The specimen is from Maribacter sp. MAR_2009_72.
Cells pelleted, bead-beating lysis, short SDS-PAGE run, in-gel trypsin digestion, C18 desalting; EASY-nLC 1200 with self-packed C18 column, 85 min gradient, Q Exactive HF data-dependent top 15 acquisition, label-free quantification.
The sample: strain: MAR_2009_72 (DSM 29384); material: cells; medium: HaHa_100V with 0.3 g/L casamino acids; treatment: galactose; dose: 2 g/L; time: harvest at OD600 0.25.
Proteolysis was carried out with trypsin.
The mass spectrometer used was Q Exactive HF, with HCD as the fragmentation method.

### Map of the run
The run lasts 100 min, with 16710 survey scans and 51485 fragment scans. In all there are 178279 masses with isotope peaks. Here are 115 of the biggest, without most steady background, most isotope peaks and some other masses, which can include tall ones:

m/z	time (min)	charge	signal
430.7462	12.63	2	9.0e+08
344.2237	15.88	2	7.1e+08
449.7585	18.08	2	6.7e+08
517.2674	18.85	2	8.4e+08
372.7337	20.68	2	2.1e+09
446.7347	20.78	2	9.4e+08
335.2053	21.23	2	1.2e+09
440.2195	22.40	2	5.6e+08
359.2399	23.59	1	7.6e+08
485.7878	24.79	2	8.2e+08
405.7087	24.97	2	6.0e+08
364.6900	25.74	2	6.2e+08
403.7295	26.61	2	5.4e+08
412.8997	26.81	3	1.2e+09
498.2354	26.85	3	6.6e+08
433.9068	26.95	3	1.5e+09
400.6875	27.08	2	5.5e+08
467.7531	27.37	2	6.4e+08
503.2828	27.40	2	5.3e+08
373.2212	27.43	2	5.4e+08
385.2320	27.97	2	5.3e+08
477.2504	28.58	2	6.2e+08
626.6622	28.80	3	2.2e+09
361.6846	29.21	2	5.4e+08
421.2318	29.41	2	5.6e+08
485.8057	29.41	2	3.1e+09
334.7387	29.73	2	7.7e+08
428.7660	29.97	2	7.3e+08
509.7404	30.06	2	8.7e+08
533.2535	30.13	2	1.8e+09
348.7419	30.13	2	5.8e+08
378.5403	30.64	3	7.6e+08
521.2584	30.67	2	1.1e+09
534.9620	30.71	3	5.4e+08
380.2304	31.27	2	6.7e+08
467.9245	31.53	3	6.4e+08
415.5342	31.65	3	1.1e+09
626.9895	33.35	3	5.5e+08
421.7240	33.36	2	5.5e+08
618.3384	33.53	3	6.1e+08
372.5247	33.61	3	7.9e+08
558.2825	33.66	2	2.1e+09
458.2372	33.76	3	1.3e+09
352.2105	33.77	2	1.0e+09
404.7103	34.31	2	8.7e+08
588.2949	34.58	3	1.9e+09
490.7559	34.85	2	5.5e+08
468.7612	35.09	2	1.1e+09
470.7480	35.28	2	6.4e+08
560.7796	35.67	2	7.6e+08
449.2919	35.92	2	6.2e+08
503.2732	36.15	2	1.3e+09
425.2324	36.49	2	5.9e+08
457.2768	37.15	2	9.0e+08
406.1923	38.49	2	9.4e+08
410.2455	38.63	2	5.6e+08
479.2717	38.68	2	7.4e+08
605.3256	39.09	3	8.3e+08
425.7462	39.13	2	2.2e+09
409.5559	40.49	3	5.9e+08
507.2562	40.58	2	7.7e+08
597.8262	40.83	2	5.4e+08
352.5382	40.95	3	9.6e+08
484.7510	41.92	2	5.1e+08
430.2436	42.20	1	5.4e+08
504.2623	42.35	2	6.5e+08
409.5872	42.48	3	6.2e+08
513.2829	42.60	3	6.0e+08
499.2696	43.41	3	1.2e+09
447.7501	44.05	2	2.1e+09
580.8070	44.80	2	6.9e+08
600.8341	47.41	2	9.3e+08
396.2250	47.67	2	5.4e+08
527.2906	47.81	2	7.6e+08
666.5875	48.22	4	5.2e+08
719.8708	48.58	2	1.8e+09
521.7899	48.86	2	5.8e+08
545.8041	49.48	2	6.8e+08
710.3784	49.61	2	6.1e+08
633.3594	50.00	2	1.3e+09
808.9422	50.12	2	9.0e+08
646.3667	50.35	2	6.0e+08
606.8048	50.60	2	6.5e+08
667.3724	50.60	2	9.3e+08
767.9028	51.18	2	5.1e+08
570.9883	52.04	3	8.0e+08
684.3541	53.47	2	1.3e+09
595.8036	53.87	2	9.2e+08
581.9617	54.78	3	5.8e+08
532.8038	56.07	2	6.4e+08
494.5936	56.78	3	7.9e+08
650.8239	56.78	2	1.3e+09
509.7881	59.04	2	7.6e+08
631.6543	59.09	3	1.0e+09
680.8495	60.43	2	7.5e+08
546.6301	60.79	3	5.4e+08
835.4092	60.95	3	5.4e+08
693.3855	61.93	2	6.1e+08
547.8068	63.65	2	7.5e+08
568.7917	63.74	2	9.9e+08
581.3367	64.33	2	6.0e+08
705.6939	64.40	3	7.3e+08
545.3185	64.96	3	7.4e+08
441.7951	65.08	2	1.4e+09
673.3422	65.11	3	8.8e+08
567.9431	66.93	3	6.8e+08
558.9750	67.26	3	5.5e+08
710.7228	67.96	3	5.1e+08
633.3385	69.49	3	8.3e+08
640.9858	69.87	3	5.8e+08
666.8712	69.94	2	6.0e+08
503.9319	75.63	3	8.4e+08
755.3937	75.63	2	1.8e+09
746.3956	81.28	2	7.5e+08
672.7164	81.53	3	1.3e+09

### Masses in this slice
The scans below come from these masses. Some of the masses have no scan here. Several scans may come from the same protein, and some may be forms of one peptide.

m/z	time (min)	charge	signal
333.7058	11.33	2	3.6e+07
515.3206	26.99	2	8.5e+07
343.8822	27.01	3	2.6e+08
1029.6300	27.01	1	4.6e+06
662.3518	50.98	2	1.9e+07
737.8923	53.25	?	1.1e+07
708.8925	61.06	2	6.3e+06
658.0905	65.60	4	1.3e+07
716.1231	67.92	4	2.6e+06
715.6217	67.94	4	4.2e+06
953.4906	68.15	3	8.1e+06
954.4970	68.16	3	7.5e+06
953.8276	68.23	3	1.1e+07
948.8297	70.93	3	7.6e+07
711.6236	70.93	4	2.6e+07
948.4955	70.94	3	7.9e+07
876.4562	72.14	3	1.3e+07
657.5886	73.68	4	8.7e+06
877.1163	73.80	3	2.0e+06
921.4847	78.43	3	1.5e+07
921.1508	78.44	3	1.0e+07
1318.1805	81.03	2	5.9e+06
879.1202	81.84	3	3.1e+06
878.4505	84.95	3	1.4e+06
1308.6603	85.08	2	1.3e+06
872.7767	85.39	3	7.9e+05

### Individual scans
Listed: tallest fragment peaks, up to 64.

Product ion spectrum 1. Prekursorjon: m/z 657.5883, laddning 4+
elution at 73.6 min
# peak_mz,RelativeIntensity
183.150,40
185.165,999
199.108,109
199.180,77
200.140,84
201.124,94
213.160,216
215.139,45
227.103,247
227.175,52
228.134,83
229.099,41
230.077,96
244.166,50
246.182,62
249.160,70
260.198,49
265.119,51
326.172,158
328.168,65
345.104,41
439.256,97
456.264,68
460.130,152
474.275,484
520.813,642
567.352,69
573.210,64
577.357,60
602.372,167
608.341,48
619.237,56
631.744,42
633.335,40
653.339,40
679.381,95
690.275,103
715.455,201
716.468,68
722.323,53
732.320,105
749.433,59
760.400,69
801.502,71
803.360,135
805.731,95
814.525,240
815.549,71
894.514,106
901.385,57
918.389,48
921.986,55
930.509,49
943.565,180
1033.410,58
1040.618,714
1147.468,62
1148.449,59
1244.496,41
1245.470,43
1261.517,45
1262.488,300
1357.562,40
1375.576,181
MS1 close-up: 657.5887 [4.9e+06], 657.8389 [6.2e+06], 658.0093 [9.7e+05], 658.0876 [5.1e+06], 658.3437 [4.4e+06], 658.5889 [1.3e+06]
Call: VINDDDIAKNM[Oxidation]NDLPEVLKPMVK (good, 90%)
From: a variant or close relative of ATP synthase subunit alpha (atpA, A0A1H4L8D9, Maribacter dokdonensis)
Annotated peaks: 246.182 y2; 474.275 y4; 602.372 y5; 715.455 y6; 814.525 y7; 943.565 y8; 1040.618 y9; 520.813 y9^2; 577.357 y10^2; 921.986 y16^2; 805.731 y21^3; 213.160 b2; 456.264 y4-18; 185.165 a2; 653.339 p-17^4; 199.108 internal-PE-28; 200.140 internal-AK; 227.103 internal-PE; 228.134 internal-IN; 229.099 internal-PM; 230.077 internal-ND; 326.172 internal-DLP; 328.168 internal-PMV; 345.104 internal-NDD; 439.256 internal-LPEV; 460.130 internal-NDDD; 567.352 internal-PEVLK

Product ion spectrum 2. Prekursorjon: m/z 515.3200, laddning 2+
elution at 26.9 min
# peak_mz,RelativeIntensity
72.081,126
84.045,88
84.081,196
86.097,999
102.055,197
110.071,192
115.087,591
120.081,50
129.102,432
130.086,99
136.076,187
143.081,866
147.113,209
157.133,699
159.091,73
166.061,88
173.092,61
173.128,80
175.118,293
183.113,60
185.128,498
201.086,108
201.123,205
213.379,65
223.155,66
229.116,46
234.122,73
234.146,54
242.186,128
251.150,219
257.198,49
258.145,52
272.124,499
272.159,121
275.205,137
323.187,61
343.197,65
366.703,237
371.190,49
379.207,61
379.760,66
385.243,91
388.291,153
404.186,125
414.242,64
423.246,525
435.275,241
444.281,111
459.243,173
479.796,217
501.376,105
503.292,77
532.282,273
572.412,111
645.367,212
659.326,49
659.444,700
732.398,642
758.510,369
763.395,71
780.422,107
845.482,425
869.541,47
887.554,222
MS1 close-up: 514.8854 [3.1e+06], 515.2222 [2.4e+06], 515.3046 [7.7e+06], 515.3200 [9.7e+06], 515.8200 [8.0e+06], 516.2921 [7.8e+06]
Call: AAEVSAILKK (firm, 99%)
From: ATP synthase subunit alpha (atpA, A0A1H4L8D9, Maribacter dokdonensis)
Annotated peaks: 147.113 y1; 275.205 y2; 388.291 y3; 501.376 y4; 572.412 y5; 659.444 y6; 758.510 y7; 379.760 y7^2; 887.554 y8; 444.281 y8^2; 479.796 y9^2; 143.081 b2; 272.124 b3; 371.190 b4; 129.102 y1-18; 130.086 y1-17; 257.198 y2-18; 869.541 y8-18; 435.275 y8-18^2; 115.087 a2; 343.197 a4; 157.133 internal-AI-28; 173.092 internal-AE-28; 185.128 internal-AI; 201.086 internal-AE; 201.123 internal-EV-28; 229.116 internal-EV; 242.186 internal-LK; 258.145 internal-VSA; 272.159 internal-SAI; 385.243 internal-SAIL; 72.081 imm(V); 84.045 imm(E-18); 84.081 imm(K-17); 86.097 imm(L/I); 102.055 imm(E)

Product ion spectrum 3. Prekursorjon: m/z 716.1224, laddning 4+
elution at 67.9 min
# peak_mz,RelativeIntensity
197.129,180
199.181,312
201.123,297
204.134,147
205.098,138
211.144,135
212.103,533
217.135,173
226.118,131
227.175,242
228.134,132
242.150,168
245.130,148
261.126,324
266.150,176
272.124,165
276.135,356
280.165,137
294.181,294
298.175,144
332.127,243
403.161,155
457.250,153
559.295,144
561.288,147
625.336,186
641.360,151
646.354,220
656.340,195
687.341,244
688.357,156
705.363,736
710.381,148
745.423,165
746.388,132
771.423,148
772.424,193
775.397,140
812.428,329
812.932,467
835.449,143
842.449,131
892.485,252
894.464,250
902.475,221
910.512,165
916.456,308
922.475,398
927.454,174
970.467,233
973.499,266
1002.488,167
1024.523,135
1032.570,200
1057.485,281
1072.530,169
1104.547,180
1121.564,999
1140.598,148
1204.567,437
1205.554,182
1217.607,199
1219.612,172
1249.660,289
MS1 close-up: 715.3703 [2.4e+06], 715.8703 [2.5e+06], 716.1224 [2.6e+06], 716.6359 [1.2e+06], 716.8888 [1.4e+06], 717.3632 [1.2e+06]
Call: IM[Oxidation]PVTFPNVGYGFAVKPQQETMLFK via the M+3 peak (good, 95%)
Annotated peaks: 294.181 y2; 204.134 y3^2; 1024.523 y8; 1121.564 y9; 561.288 y9^2; 1249.660 y10; 625.336 y10^2; 710.381 y12^2; 812.428 y14^2; 922.475 y16^2; 261.126 b2; 457.250 b4; 705.363 b6; 916.456 b8; 1072.530 b10; 1104.547 y9-17; 775.397 y13-17^2; 197.129 b2-64; 641.360 b6-64; 687.341 b6-18; 1217.607 b11-18; 973.499 b18-17^2; 276.135 internal-GFA; 280.165 internal-PVT-18; 298.175 internal-PVT; 656.340 internal-PVTFPN; 812.932 y14^2 M+1

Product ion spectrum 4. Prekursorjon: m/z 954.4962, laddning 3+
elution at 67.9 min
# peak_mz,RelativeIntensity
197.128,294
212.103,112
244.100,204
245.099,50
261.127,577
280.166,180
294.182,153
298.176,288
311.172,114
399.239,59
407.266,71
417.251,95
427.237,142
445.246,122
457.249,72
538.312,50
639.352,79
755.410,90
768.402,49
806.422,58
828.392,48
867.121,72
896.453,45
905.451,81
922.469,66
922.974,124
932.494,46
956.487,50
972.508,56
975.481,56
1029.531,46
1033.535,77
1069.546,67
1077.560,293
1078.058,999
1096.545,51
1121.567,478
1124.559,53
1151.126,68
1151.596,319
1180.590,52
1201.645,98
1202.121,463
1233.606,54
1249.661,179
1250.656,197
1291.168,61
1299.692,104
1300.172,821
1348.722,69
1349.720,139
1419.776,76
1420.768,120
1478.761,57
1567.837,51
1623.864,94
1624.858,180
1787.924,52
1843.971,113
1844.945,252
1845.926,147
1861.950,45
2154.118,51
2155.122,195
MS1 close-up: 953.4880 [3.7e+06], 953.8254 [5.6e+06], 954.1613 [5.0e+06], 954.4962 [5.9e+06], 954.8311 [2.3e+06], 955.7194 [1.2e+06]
Call: IM[Oxidation]PVTFPN[Deamidated]VGYGFAVKPQQETMLFK via the M+2 peak (fair, 65%) / IM[Oxidation]PVTFPNVGYGFAVKPQ[Deamidated]QETMLFK via the M+2 peak (speculative, 20%)
Annotated peaks under the best match: 294.182 y2; 407.266 y3; 538.312 y4; 639.352 y5; 768.402 y6; 896.453 y7; 1121.567 y9; 1249.661 y10; 1348.722 y11; 1419.776 y12; 1623.864 y14; 1843.971 y16; 922.469 y16^2; 1029.531 y18^2; 2155.122 y19; 1078.058 y19^2; 1151.596 y20^2; 1202.121 y21^2; 1300.172 y23^2; 867.121 y23^3; 261.127 b2; 457.249 b4; 311.172 y5-18^2; 1069.546 y19-17^2; 1291.168 y23-18^2; 197.128 b2-64; 932.494 p-64^3; 245.099 internal-M[Oxidation]P; 280.166 internal-PVT-18; 298.176 internal-PVT; 445.246 internal-PVTF; 922.974 y16^2 M+1; 1250.656 y10 M+1; 1349.720 y11 M+1; 1420.768 y12 M+1; 1624.858 y14 M+1

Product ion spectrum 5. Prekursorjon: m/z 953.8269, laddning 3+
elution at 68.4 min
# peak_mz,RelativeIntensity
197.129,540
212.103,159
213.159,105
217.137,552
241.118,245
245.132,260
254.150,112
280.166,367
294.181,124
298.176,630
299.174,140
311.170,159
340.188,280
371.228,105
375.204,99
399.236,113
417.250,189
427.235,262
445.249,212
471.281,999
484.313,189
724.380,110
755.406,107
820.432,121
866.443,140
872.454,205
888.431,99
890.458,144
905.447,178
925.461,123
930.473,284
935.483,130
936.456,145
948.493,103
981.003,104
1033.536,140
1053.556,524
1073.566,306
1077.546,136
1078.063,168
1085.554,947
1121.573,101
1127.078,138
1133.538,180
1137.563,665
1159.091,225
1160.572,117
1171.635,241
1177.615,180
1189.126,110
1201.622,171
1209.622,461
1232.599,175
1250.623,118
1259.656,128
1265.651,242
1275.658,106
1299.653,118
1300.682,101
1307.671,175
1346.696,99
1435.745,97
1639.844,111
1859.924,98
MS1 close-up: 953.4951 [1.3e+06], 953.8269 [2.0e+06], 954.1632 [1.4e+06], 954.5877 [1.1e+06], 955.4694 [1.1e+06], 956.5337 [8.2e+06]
Call: IMPVTFPNVGYGFAVKPQQETM[Oxidation]LFK via the M+1 peak (good, 90%)
Annotated peaks: 294.181 y2; 1137.563 y9; 1265.651 y10; 1435.745 y12; 1639.844 y14; 820.432 y14^2; 1859.924 y16; 930.473 y16^2; 1085.554 y19^2; 1159.091 y20^2; 1209.622 y21^2; 1307.671 y23^2; 245.132 b2; 1073.566 y9-64; 1346.696 y11-18; 1053.556 y19-64^2; 1177.615 y21-64^2; 1250.623 y22-17^2; 1201.622 b11-18; 217.137 a2; 280.166 internal-PVT-18; 298.176 internal-PVT; 311.170 internal-PNV; 375.204 internal-GFAV

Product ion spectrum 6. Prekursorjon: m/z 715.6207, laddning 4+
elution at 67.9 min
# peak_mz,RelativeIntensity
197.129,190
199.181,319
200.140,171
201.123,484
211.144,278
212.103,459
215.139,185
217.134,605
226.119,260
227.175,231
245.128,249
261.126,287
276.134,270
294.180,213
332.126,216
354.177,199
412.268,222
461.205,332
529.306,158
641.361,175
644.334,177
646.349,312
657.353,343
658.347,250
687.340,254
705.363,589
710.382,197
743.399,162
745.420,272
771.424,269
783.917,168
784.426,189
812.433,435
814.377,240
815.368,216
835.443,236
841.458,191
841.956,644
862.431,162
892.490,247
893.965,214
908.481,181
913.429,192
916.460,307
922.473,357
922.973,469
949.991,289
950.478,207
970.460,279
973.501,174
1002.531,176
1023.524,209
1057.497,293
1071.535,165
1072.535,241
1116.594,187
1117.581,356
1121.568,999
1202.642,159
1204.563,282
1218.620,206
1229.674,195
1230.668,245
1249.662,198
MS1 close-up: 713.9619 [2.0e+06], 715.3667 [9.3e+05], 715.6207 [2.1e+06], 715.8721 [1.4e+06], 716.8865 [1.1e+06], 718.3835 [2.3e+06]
Call: IM[Oxidation]PVTFPNVGYGFAVKPQQETMLFK via the M+1 peak (good, 90%)
Annotated peaks: 294.180 y2; 1121.568 y9; 1249.662 y10; 710.382 y12^2; 783.917 y13^2; 812.433 y14^2; 893.965 y15^2; 922.473 y16^2; 261.126 b2; 705.363 b6; 916.460 b8; 1072.535 b10; 197.129 b2-64; 641.361 b6-64; 973.501 b18-17^2; 276.134 internal-GFA; 354.177 internal-PQQ; 784.426 y13^2 M+1; 922.973 y16^2 M+1

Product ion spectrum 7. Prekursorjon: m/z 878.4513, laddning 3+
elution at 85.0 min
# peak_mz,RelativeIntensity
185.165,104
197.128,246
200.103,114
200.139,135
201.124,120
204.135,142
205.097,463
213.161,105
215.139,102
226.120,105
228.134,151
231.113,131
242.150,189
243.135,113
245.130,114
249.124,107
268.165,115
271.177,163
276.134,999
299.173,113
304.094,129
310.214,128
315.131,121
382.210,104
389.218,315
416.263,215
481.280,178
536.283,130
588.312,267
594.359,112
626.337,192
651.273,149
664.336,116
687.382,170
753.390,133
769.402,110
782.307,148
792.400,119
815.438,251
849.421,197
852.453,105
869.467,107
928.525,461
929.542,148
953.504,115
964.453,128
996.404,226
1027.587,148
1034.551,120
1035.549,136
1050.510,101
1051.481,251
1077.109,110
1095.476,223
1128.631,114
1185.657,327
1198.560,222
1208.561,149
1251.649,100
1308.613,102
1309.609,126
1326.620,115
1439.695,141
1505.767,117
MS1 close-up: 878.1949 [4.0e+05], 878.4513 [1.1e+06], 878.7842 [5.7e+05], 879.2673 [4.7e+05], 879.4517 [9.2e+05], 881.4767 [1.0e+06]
Call: QLSGFDATATLDEVGTVLQVGDGIAR (good, 90%)
From: a variant or close relative of ATP synthase subunit alpha (atpA, A0A1H4L8D9, Maribacter dokdonensis)
Annotated peaks: 416.263 y4; 588.312 y6; 687.382 y7; 815.438 y8; 928.525 y9; 1027.587 y10; 1128.631 y11; 1185.657 y12; 242.150 b2

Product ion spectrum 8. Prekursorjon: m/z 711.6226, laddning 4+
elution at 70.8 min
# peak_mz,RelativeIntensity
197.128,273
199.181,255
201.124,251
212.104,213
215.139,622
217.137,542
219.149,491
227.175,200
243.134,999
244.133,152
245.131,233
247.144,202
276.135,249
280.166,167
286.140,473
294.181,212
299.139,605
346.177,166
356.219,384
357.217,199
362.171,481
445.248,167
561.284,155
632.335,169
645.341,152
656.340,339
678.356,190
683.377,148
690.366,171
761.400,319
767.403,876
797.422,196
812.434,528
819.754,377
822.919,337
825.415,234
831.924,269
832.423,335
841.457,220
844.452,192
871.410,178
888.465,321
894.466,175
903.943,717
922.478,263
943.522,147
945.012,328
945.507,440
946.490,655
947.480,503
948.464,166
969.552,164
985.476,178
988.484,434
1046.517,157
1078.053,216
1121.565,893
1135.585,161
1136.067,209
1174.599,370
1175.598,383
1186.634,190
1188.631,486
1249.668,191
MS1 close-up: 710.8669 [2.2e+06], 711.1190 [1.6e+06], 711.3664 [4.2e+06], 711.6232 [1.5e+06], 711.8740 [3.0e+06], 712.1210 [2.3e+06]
Call: IMPVTFPNVGYGFAVKPQQETMLFK via the M+1 peak (fair, 75%) / IMPVTFPN[Deamidated]VGYGFAVKPQQETMLFK (speculative, 10%)
A deamidated peptide is hard to tell from a heavier isotope of the unmodified one.
Annotated peaks under the best match: 294.181 y2; 1121.565 y9; 561.284 y9^2; 1249.668 y10; 812.434 y14^2; 922.478 y16^2; 245.131 b2; 217.137 a2

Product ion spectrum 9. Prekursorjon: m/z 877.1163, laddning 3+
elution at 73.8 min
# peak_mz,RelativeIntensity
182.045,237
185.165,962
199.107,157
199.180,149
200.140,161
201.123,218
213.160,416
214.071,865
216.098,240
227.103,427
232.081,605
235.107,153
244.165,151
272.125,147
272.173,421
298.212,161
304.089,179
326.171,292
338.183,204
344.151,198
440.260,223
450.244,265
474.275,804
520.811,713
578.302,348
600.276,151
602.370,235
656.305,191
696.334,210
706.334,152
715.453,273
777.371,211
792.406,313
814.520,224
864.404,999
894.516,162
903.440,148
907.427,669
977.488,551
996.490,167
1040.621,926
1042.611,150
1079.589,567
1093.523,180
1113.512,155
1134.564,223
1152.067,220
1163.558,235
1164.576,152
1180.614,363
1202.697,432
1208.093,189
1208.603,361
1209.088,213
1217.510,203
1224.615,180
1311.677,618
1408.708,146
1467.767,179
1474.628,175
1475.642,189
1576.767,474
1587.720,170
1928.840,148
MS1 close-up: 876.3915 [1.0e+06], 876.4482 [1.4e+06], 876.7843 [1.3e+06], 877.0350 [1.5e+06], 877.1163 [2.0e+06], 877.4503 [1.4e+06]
Call: VIN[Deamidated]DDDIAKNM[Oxidation]NDLPEVLKPMVK via the M+1 peak (speculative, 30%) / VINDDDIAKNM[Oxidation]N[Deamidated]DLPEVLKPMVK via the M+1 peak (speculative, 25%) / VINDDDIAKN[Deamidated]M[Oxidation]NDLPEVLKPMVK via the M+1 peak (speculative, 25%) / VINDDDIAKNM[Oxidation]NDLPEVLKPMVK via the M+2 peak (speculative, 10%)
A deamidated peptide is hard to tell from a heavier isotope of the unmodified one.
From: a variant or close relative of ATP synthase subunit alpha (atpA, A0A1H4L8D9, Maribacter dokdonensis)
Annotated peaks under the best match: 474.275 y4; 602.370 y5; 715.453 y6; 814.520 y7; 1040.621 y9; 520.811 y9^2; 1208.603 y21^2; 213.160 b2; 1475.642 b13; 185.165 a2; 326.171 internal-DLP

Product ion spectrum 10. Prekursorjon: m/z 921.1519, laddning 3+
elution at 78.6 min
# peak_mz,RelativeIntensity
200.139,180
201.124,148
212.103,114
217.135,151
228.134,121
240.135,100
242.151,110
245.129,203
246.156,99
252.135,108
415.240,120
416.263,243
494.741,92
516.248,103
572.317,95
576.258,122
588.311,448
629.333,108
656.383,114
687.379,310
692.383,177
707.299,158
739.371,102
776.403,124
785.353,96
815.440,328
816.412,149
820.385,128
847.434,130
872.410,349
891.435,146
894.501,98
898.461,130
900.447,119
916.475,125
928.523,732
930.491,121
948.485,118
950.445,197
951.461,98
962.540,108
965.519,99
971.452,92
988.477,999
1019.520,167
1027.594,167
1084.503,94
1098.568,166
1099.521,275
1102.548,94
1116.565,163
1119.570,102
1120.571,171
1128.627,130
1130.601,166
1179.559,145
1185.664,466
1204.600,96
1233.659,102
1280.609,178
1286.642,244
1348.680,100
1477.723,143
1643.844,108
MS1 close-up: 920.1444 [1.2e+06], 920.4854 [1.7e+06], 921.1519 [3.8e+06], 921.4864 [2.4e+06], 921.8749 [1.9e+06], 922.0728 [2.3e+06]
Compared with scan 7, the neutral mass is about 128.10 Da heavier. Recurring here: that scan's y4, y6, y7, y8, y9, y10, y11 and y12.
Call: KQLSGFDATATLDEVGTVLQVGDGIAR (firm, 99%)
From: a variant or close relative of ATP synthase subunit alpha (atpA, A0A1H4L8D9, Maribacter dokdonensis)
Annotated peaks: 246.156 y2; 416.263 y4; 588.311 y6; 687.379 y7; 815.440 y8; 928.523 y9; 1027.594 y10; 1128.627 y11; 1185.664 y12; 776.403 b7; 847.434 b8; 948.485 b9; 1019.520 b10; 1120.571 b11; 1233.659 b12; 1348.680 b13; 1477.723 b14; 739.371 b14^2; 240.135 b2-17; 1102.548 b11-18; 242.151 internal-GIA

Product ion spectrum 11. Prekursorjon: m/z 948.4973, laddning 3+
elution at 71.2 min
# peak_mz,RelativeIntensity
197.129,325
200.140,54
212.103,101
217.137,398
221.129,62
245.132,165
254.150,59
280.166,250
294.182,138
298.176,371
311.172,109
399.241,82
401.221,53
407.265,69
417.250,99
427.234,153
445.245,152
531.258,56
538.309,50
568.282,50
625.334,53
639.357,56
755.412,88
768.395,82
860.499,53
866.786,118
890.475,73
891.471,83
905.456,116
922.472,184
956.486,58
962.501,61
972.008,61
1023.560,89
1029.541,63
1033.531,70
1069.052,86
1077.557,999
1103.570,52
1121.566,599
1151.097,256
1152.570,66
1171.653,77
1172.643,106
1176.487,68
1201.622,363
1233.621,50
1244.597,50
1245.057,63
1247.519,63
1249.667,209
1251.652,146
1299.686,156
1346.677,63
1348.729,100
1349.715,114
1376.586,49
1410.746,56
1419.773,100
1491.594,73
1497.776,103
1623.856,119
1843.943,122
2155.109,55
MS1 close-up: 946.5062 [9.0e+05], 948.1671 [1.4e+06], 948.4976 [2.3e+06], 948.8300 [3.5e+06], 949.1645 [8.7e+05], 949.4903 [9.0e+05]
Call: IMPVTFPNVGYGFAVKPQQETMLFK via the M+1 peak (firm, 99%)
Annotated peaks: 294.182 y2; 407.265 y3; 538.309 y4; 639.357 y5; 768.395 y6; 1121.566 y9; 1249.667 y10; 625.334 y10^2; 1348.729 y11; 1419.773 y12; 1623.856 y14; 1843.943 y16; 922.472 y16^2; 972.008 y17^2; 1077.557 y19^2; 1151.097 y20^2; 1201.622 y21^2; 1299.686 y23^2; 866.786 y23^3; 245.132 b2; 311.172 y5-18^2; 1103.570 y9-18; 1069.052 y19-17^2; 1029.541 b19-17^2; 217.137 a2; 197.129 internal-PV; 212.103 internal-PN; 280.166 internal-PVT-18; 298.176 internal-PVT; 445.245 internal-PVTF; 531.258 internal-PNVGY

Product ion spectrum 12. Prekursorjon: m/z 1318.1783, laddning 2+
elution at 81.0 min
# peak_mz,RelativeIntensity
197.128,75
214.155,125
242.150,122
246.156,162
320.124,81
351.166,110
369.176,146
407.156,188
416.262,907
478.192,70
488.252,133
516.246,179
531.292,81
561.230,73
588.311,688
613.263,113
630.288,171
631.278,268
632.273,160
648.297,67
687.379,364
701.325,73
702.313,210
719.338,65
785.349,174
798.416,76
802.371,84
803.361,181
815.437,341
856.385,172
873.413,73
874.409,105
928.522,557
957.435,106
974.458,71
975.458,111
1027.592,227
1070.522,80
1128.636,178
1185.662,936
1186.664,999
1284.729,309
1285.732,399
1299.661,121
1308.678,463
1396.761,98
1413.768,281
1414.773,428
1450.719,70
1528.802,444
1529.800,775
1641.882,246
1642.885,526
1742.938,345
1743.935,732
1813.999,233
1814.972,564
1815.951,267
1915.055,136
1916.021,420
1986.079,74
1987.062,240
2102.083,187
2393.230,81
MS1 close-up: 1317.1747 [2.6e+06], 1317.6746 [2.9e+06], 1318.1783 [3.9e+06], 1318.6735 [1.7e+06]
Call: QLSGFDATATLDEVGTVLQVGDGIAR via the M+2 peak (firm, 99%)
From: a variant or close relative of ATP synthase subunit alpha (atpA, A0A1H4L8D9, Maribacter dokdonensis)
Annotated peaks: 246.156 y2; 416.262 y4; 531.292 y5; 588.311 y6; 687.379 y7; 815.437 y8; 928.522 y9; 1027.592 y10; 1128.636 y11; 1185.662 y12; 1284.729 y13; 1413.768 y14; 1528.802 y15; 1641.882 y16; 1742.938 y17; 242.150 b2; 648.297 b6; 719.338 b7; 798.416 y8-17; 369.176 b4-17; 516.246 b5-17; 630.288 b6-18; 631.278 b6-17; 701.325 b7-18; 702.313 b7-17; 802.371 b8-18; 803.361 b8-17; 873.413 b9-18; 974.458 b10-18; 214.155 a2; 320.124 internal-GFD; 407.156 internal-SGFD; 874.409 b9-18 M+1; 975.458 b10-18 M+1; 1186.664 y12 M+1; 1285.732 y13 M+1; 1414.773 y14 M+1; 1529.800 y15 M+1; 1642.885 y16 M+1; 1743.935 y17 M+1

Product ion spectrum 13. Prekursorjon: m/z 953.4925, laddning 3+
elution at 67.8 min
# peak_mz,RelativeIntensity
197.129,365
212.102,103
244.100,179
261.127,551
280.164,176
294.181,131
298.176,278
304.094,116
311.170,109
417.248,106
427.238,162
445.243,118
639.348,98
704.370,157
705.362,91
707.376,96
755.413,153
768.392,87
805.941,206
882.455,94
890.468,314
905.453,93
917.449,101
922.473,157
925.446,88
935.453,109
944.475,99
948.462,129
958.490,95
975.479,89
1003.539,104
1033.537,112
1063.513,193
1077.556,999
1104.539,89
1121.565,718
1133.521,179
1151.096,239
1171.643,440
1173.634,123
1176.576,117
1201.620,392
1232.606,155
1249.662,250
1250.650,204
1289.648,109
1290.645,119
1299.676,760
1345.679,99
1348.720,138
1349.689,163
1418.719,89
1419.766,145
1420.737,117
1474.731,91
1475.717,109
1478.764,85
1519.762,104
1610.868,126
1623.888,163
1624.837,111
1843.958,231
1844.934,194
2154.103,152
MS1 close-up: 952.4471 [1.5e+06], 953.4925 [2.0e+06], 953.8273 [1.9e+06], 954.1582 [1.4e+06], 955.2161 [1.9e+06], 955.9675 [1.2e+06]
Call: IM[Oxidation]PVTFPNVGYGFAVKPQQETMLFK (firm, 99%)
Annotated peaks: 294.181 y2; 639.348 y5; 768.392 y6; 1121.565 y9; 1249.662 y10; 1348.720 y11; 1419.766 y12; 1843.958 y16; 922.473 y16^2; 2154.103 y19; 1077.556 y19^2; 1151.096 y20^2; 1201.620 y21^2; 1299.676 y23^2; 261.127 b2; 705.362 b6; 311.170 y5-18^2; 1104.539 y9-17; 197.129 b2-64; 212.102 internal-PN; 280.164 internal-PVT-18; 298.176 internal-PVT; 445.243 internal-PVTF

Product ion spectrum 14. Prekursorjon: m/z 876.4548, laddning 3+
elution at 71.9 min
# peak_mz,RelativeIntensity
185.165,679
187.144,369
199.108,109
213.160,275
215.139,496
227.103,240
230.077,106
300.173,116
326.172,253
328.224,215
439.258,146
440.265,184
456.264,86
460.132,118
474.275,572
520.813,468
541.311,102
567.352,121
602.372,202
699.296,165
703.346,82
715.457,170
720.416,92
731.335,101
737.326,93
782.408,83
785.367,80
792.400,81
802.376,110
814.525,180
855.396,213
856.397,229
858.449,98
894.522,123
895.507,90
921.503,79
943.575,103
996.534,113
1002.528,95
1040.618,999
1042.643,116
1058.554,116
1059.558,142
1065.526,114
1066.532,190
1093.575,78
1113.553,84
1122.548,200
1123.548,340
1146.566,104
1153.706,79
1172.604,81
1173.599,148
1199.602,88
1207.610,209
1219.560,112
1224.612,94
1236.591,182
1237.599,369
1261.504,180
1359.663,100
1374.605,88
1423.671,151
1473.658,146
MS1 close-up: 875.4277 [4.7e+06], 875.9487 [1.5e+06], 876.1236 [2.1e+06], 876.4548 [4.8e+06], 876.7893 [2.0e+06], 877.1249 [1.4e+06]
Call: VINDDDIAKEMNDLPEVLKPMVK via the M+1 peak (good, 90%)
From: ATP synthase subunit alpha (atpA, A0A1H4L8D9, Maribacter dokdonensis)
Annotated peaks: 474.275 y4; 602.372 y5; 715.457 y6; 814.525 y7; 943.575 y8; 1040.618 y9; 520.813 y9^2; 1153.706 y10; 921.503 y16^2; 1207.610 y21^2; 213.160 b2; 785.367 b7; 856.397 b8; 1113.553 b10; 1473.658 b13; 737.326 b13^2; 456.264 y4-18; 185.165 a2; 326.172 internal-DLP; 439.258 internal-LPEV; 460.132 internal-NDDD; 567.352 internal-PEVLK

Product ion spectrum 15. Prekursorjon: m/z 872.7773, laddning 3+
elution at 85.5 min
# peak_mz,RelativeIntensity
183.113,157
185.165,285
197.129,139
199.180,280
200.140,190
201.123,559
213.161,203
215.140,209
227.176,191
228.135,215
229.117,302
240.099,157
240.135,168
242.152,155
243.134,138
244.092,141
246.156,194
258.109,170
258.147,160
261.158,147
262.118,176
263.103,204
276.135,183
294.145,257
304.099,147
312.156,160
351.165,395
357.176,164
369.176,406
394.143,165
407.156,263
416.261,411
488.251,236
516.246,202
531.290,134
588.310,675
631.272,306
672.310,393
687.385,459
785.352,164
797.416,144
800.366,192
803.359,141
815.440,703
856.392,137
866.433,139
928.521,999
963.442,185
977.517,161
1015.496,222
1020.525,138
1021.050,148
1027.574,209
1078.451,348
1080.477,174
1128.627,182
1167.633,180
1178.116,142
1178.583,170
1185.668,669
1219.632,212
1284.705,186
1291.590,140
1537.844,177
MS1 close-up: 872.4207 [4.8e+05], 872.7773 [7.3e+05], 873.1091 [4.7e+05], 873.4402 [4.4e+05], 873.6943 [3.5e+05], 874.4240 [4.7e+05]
Compared with scan 7, this peptide measures about 17.02 Da lighter. The peaks in common include scan 7's y4, y6, y7, y8, y9, y10, y11 and y12.
Call: [Gln->pyro-Glu]-QLSGFDATATLDEVGTVLQVGDGIAR (firm, 99%)
From: a variant or close relative of ATP synthase subunit alpha (atpA, A0A1H4L8D9, Maribacter dokdonensis)
Annotated peaks: 246.156 y2; 416.261 y4; 531.290 y5; 588.310 y6; 687.385 y7; 815.440 y8; 928.521 y9; 1027.574 y10; 1128.627 y11; 1185.668 y12; 1284.705 y13; 312.156 b3; 369.176 b4; 516.246 b5; 631.272 b6; 803.359 b8; 797.416 y8-18; 1167.633 y12-18; 294.145 b3-18; 351.165 b4-18; 785.352 b8-18; 856.392 b9-18; 197.129 a2; 488.251 a5; 183.113 internal-LS-18; 185.165 internal-VL-28; 200.140 internal-QV-28; 201.123 internal-LS; 213.161 internal-VL; 215.140 internal-TL; 228.135 internal-QV; 229.117 internal-LD; 240.135 internal-LSG-18; 242.152 internal-LQ; 258.147 internal-LSG; 263.103 internal-FD; 357.176 internal-DGIA; 407.156 internal-SGFD

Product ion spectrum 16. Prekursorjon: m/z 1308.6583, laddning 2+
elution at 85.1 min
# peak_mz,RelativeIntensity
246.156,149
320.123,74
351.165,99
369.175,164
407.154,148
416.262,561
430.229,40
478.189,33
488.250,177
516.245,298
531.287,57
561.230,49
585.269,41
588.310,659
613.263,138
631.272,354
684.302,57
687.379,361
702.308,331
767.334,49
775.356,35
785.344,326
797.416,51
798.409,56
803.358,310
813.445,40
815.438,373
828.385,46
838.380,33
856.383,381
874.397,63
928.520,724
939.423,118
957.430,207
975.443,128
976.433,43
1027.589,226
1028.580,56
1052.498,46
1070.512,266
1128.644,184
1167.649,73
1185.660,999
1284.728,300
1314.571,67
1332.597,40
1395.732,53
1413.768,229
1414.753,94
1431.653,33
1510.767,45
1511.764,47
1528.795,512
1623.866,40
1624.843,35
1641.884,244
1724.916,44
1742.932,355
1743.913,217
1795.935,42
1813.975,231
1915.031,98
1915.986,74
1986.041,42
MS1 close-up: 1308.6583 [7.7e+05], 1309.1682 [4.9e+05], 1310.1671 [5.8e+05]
Same neutral mass as scan 15, at another charge and at about the same time. The peaks in common include scan 15's y6, y7, y8, y9, y10, y11, y12 and y13.
Call: [Gln->pyro-Glu]-QLSGFDATATLDEVGTVLQVGDGIAR (firm, 99%)
From: a variant or close relative of ATP synthase subunit alpha (atpA, A0A1H4L8D9, Maribacter dokdonensis)
Annotated peaks: 246.156 y2; 416.262 y4; 531.287 y5; 588.310 y6; 687.379 y7; 815.438 y8; 928.520 y9; 1027.589 y10; 1128.644 y11; 1185.660 y12; 1284.728 y13; 1413.768 y14; 1528.795 y15; 1641.884 y16; 1742.932 y17; 1813.975 y18; 1986.041 y20; 369.175 b4; 516.245 b5; 631.272 b6; 702.308 b7; 803.358 b8; 874.397 b9; 975.443 b10; 1332.597 b13; 1431.653 b14; 798.409 y8-17; 1167.649 y12-18; 1511.764 y15-17; 1623.866 y16-18; 1624.843 y16-17; 1724.916 y17-18; 351.165 b4-18; 613.263 b6-18; 684.302 b7-18; 785.344 b8-18; 856.383 b9-18; 957.430 b10-18; 1070.512 b11-18; 488.250 a5; 320.123 internal-GFD; 407.154 internal-SGFD

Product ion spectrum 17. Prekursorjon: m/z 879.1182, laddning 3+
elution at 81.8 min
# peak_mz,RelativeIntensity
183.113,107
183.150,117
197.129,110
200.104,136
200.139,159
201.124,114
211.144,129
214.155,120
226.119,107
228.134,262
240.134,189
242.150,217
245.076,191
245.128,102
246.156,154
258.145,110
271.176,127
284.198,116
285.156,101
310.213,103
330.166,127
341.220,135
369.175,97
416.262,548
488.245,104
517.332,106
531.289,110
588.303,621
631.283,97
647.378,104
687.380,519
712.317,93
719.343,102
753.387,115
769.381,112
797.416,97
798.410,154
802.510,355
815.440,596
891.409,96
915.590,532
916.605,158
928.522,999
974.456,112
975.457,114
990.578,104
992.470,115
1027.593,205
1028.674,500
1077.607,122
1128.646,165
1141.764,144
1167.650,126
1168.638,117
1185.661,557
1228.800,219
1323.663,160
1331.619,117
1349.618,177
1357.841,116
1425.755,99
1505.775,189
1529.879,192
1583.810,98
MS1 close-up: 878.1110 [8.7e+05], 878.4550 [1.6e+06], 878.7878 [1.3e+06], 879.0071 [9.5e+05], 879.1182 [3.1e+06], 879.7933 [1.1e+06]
Call: QLSGFDATATLDEVGTVLQVGDGIAR via the M+2 peak (firm, 99%)
From: a variant or close relative of ATP synthase subunit alpha (atpA, A0A1H4L8D9, Maribacter dokdonensis)
Annotated peaks: 246.156 y2; 416.262 y4; 531.289 y5; 687.380 y7; 815.440 y8; 928.522 y9; 1027.593 y10; 1128.646 y11; 1185.661 y12; 242.150 b2; 719.343 b7; 992.470 b10; 1349.618 b13; 798.410 y8-17; 1167.650 y12-18; 1168.638 y12-17; 369.175 b4-17; 974.456 b10-18; 1331.619 b13-18; 214.155 a2; 183.113 internal-LS-18; 200.139 internal-QV-28; 201.124 internal-LS; 228.134 internal-QV; 240.134 internal-LSG-18; 245.076 internal-DE; 258.145 internal-LSG; 285.156 internal-QVG; 330.166 internal-TLD; 341.220 internal-VLQ; 975.457 b10-18 M+1

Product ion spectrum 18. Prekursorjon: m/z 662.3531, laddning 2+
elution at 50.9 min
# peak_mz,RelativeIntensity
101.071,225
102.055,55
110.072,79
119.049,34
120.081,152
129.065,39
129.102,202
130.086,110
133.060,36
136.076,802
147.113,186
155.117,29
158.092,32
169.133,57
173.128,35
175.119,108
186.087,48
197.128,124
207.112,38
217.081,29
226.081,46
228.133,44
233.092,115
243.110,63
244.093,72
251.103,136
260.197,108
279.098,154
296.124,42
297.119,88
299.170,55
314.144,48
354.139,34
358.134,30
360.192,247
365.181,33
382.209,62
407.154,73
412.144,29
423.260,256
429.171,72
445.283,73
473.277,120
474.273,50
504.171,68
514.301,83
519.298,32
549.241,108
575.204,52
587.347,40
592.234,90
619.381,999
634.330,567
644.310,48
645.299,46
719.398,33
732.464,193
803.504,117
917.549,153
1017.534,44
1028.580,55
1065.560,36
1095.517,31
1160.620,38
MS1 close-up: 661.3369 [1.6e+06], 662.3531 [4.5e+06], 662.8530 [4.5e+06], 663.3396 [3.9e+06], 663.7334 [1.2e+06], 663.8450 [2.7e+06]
Call: YDQNAIPVYLK (firm, 99%)
Annotated peaks: 147.113 y1; 260.197 y2; 423.260 y3; 619.381 y5; 732.464 y6; 803.504 y7; 917.549 y8; 279.098 b2; 407.154 b3; 592.234 b5; 129.102 y1-18; 130.086 y1-17; 1028.580 y9-17; 504.171 b4-17; 575.204 b5-17; 251.103 a2; 158.092 internal-NA-28; 169.133 internal-PV-28; 186.087 internal-NA; 197.128 internal-PV; 243.110 internal-QN; 244.093 internal-DQ; 299.170 internal-NAI; 314.144 internal-QNA; 358.134 internal-DQN; 360.192 internal-PVY; 429.171 internal-DQNA; 473.277 internal-IPVY; 101.071 imm(Q); 136.076 imm(Y)

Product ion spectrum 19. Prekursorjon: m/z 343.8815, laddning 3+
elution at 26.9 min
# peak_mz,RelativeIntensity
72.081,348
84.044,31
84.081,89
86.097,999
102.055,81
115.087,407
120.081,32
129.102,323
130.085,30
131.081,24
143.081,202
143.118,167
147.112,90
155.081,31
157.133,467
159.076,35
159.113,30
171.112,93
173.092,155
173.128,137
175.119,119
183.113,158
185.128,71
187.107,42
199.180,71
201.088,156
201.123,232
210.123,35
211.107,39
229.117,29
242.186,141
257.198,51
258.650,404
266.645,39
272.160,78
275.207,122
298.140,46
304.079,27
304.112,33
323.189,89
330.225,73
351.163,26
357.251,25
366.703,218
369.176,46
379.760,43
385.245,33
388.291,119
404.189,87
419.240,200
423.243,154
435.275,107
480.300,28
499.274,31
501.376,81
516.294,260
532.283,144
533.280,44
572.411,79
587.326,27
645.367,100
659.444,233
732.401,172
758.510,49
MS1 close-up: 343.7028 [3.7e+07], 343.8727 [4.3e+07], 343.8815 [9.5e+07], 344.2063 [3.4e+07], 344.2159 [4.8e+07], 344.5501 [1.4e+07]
Same neutral mass as scan 2, in a different charge state and at about the same time. Recurring here: scan 2's y1, y2, y3, y4, y5, y6, y7 and y7^2.
Call: AAEVSAILKK (firm, 99%)
From: ATP synthase subunit alpha (atpA, A0A1H4L8D9, Maribacter dokdonensis)
Annotated peaks: 147.112 y1; 275.207 y2; 388.291 y3; 501.376 y4; 572.411 y5; 659.444 y6; 330.225 y6^2; 758.510 y7; 379.760 y7^2; 143.081 b2; 129.102 y1-18; 130.085 y1-17; 257.198 y2-18; 435.275 y8-18^2; 115.087 a2; 272.160 internal-SAI; 385.245 internal-SAIL; 72.081 imm(V); 84.044 imm(E-18); 84.081 imm(K-17); 86.097 imm(L/I); 102.055 imm(E)

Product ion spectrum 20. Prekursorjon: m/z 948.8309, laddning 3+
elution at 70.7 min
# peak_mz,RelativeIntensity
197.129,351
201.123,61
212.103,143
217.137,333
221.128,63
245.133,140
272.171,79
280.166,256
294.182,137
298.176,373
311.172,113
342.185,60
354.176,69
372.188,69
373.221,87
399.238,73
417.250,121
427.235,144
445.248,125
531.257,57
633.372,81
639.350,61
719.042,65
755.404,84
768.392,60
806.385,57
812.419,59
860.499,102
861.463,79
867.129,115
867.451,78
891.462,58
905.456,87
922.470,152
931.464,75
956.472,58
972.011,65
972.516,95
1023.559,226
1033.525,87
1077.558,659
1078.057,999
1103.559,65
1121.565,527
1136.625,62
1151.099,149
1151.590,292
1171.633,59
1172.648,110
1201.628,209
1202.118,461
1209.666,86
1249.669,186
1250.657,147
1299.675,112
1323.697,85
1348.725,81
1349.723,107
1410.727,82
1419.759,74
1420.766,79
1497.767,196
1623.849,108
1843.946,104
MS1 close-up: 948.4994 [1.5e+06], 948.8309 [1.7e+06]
Call: IMPVTFPNVGYGFAVKPQQETMLFK via the M+2 peak (firm, 99%)
Annotated peaks: 294.182 y2; 639.350 y5; 768.392 y6; 1121.565 y9; 1249.669 y10; 1348.725 y11; 1419.759 y12; 1623.849 y14; 812.419 y14^2; 1843.946 y16; 922.470 y16^2; 972.011 y17^2; 1077.558 y19^2; 1151.099 y20^2; 1201.628 y21^2; 1299.675 y23^2; 245.133 b2; 342.185 b3; 861.463 b16^2; 311.172 y5-18^2; 1103.559 y9-18; 217.137 a2; 280.166 internal-PVT-18; 298.176 internal-PVT; 354.176 internal-PQQ; 445.248 internal-PVTF; 531.257 internal-PNVGY; 972.516 y17^2 M+1; 1078.057 y19^2 M+1; 1349.723 y11 M+1; 1420.766 y12 M+1

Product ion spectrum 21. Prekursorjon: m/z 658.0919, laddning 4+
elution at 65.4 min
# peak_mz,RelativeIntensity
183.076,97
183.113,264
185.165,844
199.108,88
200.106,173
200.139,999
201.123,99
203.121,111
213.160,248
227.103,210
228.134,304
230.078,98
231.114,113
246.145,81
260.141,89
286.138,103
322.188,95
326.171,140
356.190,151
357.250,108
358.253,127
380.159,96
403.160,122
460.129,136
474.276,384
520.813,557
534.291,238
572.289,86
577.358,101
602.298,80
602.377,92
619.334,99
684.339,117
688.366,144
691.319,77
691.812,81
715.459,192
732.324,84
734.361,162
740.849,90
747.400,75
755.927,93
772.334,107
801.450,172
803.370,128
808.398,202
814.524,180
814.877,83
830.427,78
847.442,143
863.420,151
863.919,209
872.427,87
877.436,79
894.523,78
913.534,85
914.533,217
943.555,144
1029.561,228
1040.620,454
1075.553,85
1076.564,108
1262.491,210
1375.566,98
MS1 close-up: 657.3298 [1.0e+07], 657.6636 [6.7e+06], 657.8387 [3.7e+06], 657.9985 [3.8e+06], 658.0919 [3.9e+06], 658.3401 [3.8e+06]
Call: VINDDDIAKNM[Oxidation]NDLPEVLKPMVK via the M+2 peak (fair, 75%) / something else (speculative, 25%)
From: a variant or close relative of ATP synthase subunit alpha (atpA, A0A1H4L8D9, Maribacter dokdonensis), if the peptide is right
Annotated peaks: 474.276 y4; 602.377 y5; 715.459 y6; 814.524 y7; 943.555 y8; 1040.620 y9; 520.813 y9^2; 577.358 y10^2; 213.160 b2; 185.165 a2; 326.171 internal-DLP; 460.129 internal-NDDD

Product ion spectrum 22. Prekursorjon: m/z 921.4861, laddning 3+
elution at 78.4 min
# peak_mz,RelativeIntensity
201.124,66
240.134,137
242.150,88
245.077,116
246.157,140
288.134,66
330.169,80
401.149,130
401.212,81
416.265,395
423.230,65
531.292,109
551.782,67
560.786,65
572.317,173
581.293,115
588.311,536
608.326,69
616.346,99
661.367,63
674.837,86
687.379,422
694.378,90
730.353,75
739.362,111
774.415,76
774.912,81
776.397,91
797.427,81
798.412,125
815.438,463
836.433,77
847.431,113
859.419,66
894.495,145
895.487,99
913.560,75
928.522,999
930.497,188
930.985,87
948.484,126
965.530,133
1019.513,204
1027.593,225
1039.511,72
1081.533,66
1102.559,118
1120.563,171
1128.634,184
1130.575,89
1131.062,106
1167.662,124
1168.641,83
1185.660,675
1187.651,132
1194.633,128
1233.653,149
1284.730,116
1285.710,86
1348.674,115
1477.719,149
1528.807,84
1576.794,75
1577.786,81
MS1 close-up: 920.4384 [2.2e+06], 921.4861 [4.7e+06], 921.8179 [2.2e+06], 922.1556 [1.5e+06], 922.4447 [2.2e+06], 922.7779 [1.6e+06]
Call: KQLSGFDATATLDEVGTVLQVGDGIAR via the M+1 peak (firm, 99%)
From: a variant or close relative of ATP synthase subunit alpha (atpA, A0A1H4L8D9, Maribacter dokdonensis)
Annotated peaks: 246.157 y2; 416.265 y4; 531.292 y5; 588.311 y6; 687.379 y7; 815.438 y8; 928.522 y9; 1027.593 y10; 1128.634 y11; 1185.660 y12; 1284.730 y13; 1528.807 y15; 661.367 b6; 776.397 b7; 847.431 b8; 948.484 b9; 1019.513 b10; 1120.563 b11; 560.786 b11^2; 1233.653 b12; 1348.674 b13; 674.837 b13^2; 1477.719 b14; 739.362 b14^2; 1576.794 b15; 797.427 y8-18; 798.412 y8-17; 1168.641 y12-17; 240.134 b2-17; 1102.559 b11-18; 551.782 b11-18^2; 608.326 b12-18^2; 730.353 b14-18^2; 859.419 b17-17^2; 201.124 internal-LS; 242.150 internal-QL; 245.077 internal-DE; 330.169 internal-TLD; 1577.786 b15 M+1

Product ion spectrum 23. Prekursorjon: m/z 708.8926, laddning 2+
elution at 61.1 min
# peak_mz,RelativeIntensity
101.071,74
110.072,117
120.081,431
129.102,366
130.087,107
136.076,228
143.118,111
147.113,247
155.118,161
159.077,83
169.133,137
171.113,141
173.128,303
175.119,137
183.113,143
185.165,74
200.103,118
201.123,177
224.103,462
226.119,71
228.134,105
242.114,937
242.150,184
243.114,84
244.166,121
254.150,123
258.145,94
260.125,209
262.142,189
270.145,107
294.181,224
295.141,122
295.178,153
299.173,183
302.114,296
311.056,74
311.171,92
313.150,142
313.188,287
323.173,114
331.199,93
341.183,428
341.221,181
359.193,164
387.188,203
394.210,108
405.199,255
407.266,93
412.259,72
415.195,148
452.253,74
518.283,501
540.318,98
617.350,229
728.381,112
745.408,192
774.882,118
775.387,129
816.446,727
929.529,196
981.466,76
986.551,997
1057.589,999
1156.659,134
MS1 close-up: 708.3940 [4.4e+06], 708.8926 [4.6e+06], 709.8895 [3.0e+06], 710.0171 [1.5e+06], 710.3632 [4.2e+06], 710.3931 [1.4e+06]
Call: ASTVAGIAQILEDK via the M+1 peak (firm, 99%)
From: a variant or close relative of ATP synthase subunit alpha (atpA, A0A1H4L8D9, Maribacter dokdonensis)
Annotated peaks: 147.113 y1; 262.142 y2; 617.350 y5; 745.408 y6; 816.446 y7; 929.529 y8; 986.551 y9; 1057.589 y10; 1156.659 y11; 159.077 b2; 260.125 b3; 359.193 b4; 129.102 y1-18; 130.087 y1-17; 728.381 y6-17; 242.114 b3-18; 341.183 b4-18; 331.199 a4; 143.118 internal-VA-28; 171.113 internal-VA; 173.128 internal-TV-28; 183.113 internal-TV-18; 200.103 internal-AQ; 201.123 internal-TV; 228.134 internal-VAG; 242.150 internal-QI; 313.188 internal-IAQ; 341.221 internal-VAGI; 101.071 imm(Q)

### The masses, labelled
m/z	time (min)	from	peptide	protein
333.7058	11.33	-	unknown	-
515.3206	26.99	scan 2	AAEVSAILKK	atpA
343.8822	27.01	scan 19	AAEVSAILKK	atpA
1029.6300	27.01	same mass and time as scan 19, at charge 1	AAEVSAILKK	atpA
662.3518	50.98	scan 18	YDQNAIPVYLK	-
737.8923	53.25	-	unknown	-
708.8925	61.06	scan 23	ASTVAGIAQILEDK via the M+1 peak	a variant or close relative of atpA
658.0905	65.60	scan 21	VINDDDIAKNM[Oxidation]NDLPEVLKPMVK via the M+2 peak (uncertain)	a variant or close relative of atpA, if the peptide is right
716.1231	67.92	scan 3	IM[Oxidation]PVTFPNVGYGFAVKPQQETMLFK via the M+3 peak	-
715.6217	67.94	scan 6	IM[Oxidation]PVTFPNVGYGFAVKPQQETMLFK via the M+1 peak	-
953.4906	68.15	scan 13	IM[Oxidation]PVTFPNVGYGFAVKPQQETMLFK	-
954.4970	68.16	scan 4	IM[Oxidation]PVTFPN[Deamidated]VGYGFAVKPQQETMLFK via the M+2 peak (uncertain)	-
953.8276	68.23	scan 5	IMPVTFPNVGYGFAVKPQQETM[Oxidation]LFK via the M+1 peak	-
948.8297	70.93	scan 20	IMPVTFPNVGYGFAVKPQQETMLFK via the M+2 peak	-
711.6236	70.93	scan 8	IMPVTFPNVGYGFAVKPQQETMLFK via the M+1 peak (uncertain)	-
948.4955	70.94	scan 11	IMPVTFPNVGYGFAVKPQQETMLFK via the M+1 peak	-
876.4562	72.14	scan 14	VINDDDIAKEMNDLPEVLKPMVK via the M+1 peak	atpA
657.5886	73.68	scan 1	VINDDDIAKNM[Oxidation]NDLPEVLKPMVK	a variant or close relative of atpA
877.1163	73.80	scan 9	VIN[Deamidated]DDDIAKNM[Oxidation]NDLPEVLKPMVK via the M+1 peak (uncertain)	a variant or close relative of atpA
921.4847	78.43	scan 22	KQLSGFDATATLDEVGTVLQVGDGIAR via the M+1 peak	a variant or close relative of atpA
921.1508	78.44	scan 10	KQLSGFDATATLDEVGTVLQVGDGIAR	a variant or close relative of atpA
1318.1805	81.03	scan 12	QLSGFDATATLDEVGTVLQVGDGIAR via the M+2 peak	a variant or close relative of atpA
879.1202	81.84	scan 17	QLSGFDATATLDEVGTVLQVGDGIAR via the M+2 peak	a variant or close relative of atpA
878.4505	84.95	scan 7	QLSGFDATATLDEVGTVLQVGDGIAR	a variant or close relative of atpA
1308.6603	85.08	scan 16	[Gln->pyro-Glu]-QLSGFDATATLDEVGTVLQVGDGIAR	a variant or close relative of atpA
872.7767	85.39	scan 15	[Gln->pyro-Glu]-QLSGFDATATLDEVGTVLQVGDGIAR	a variant or close relative of atpA

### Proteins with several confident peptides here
- Scans 1, 2, 7, 9, 10, 12, 14, 15, 16, 17, 19, 22 and 23: 6 peptides of ATP synthase subunit alpha (atpA, A0A1H4L8D9, Maribacter dokdonensis) or of its close relatives. Scan 21 may belong here too.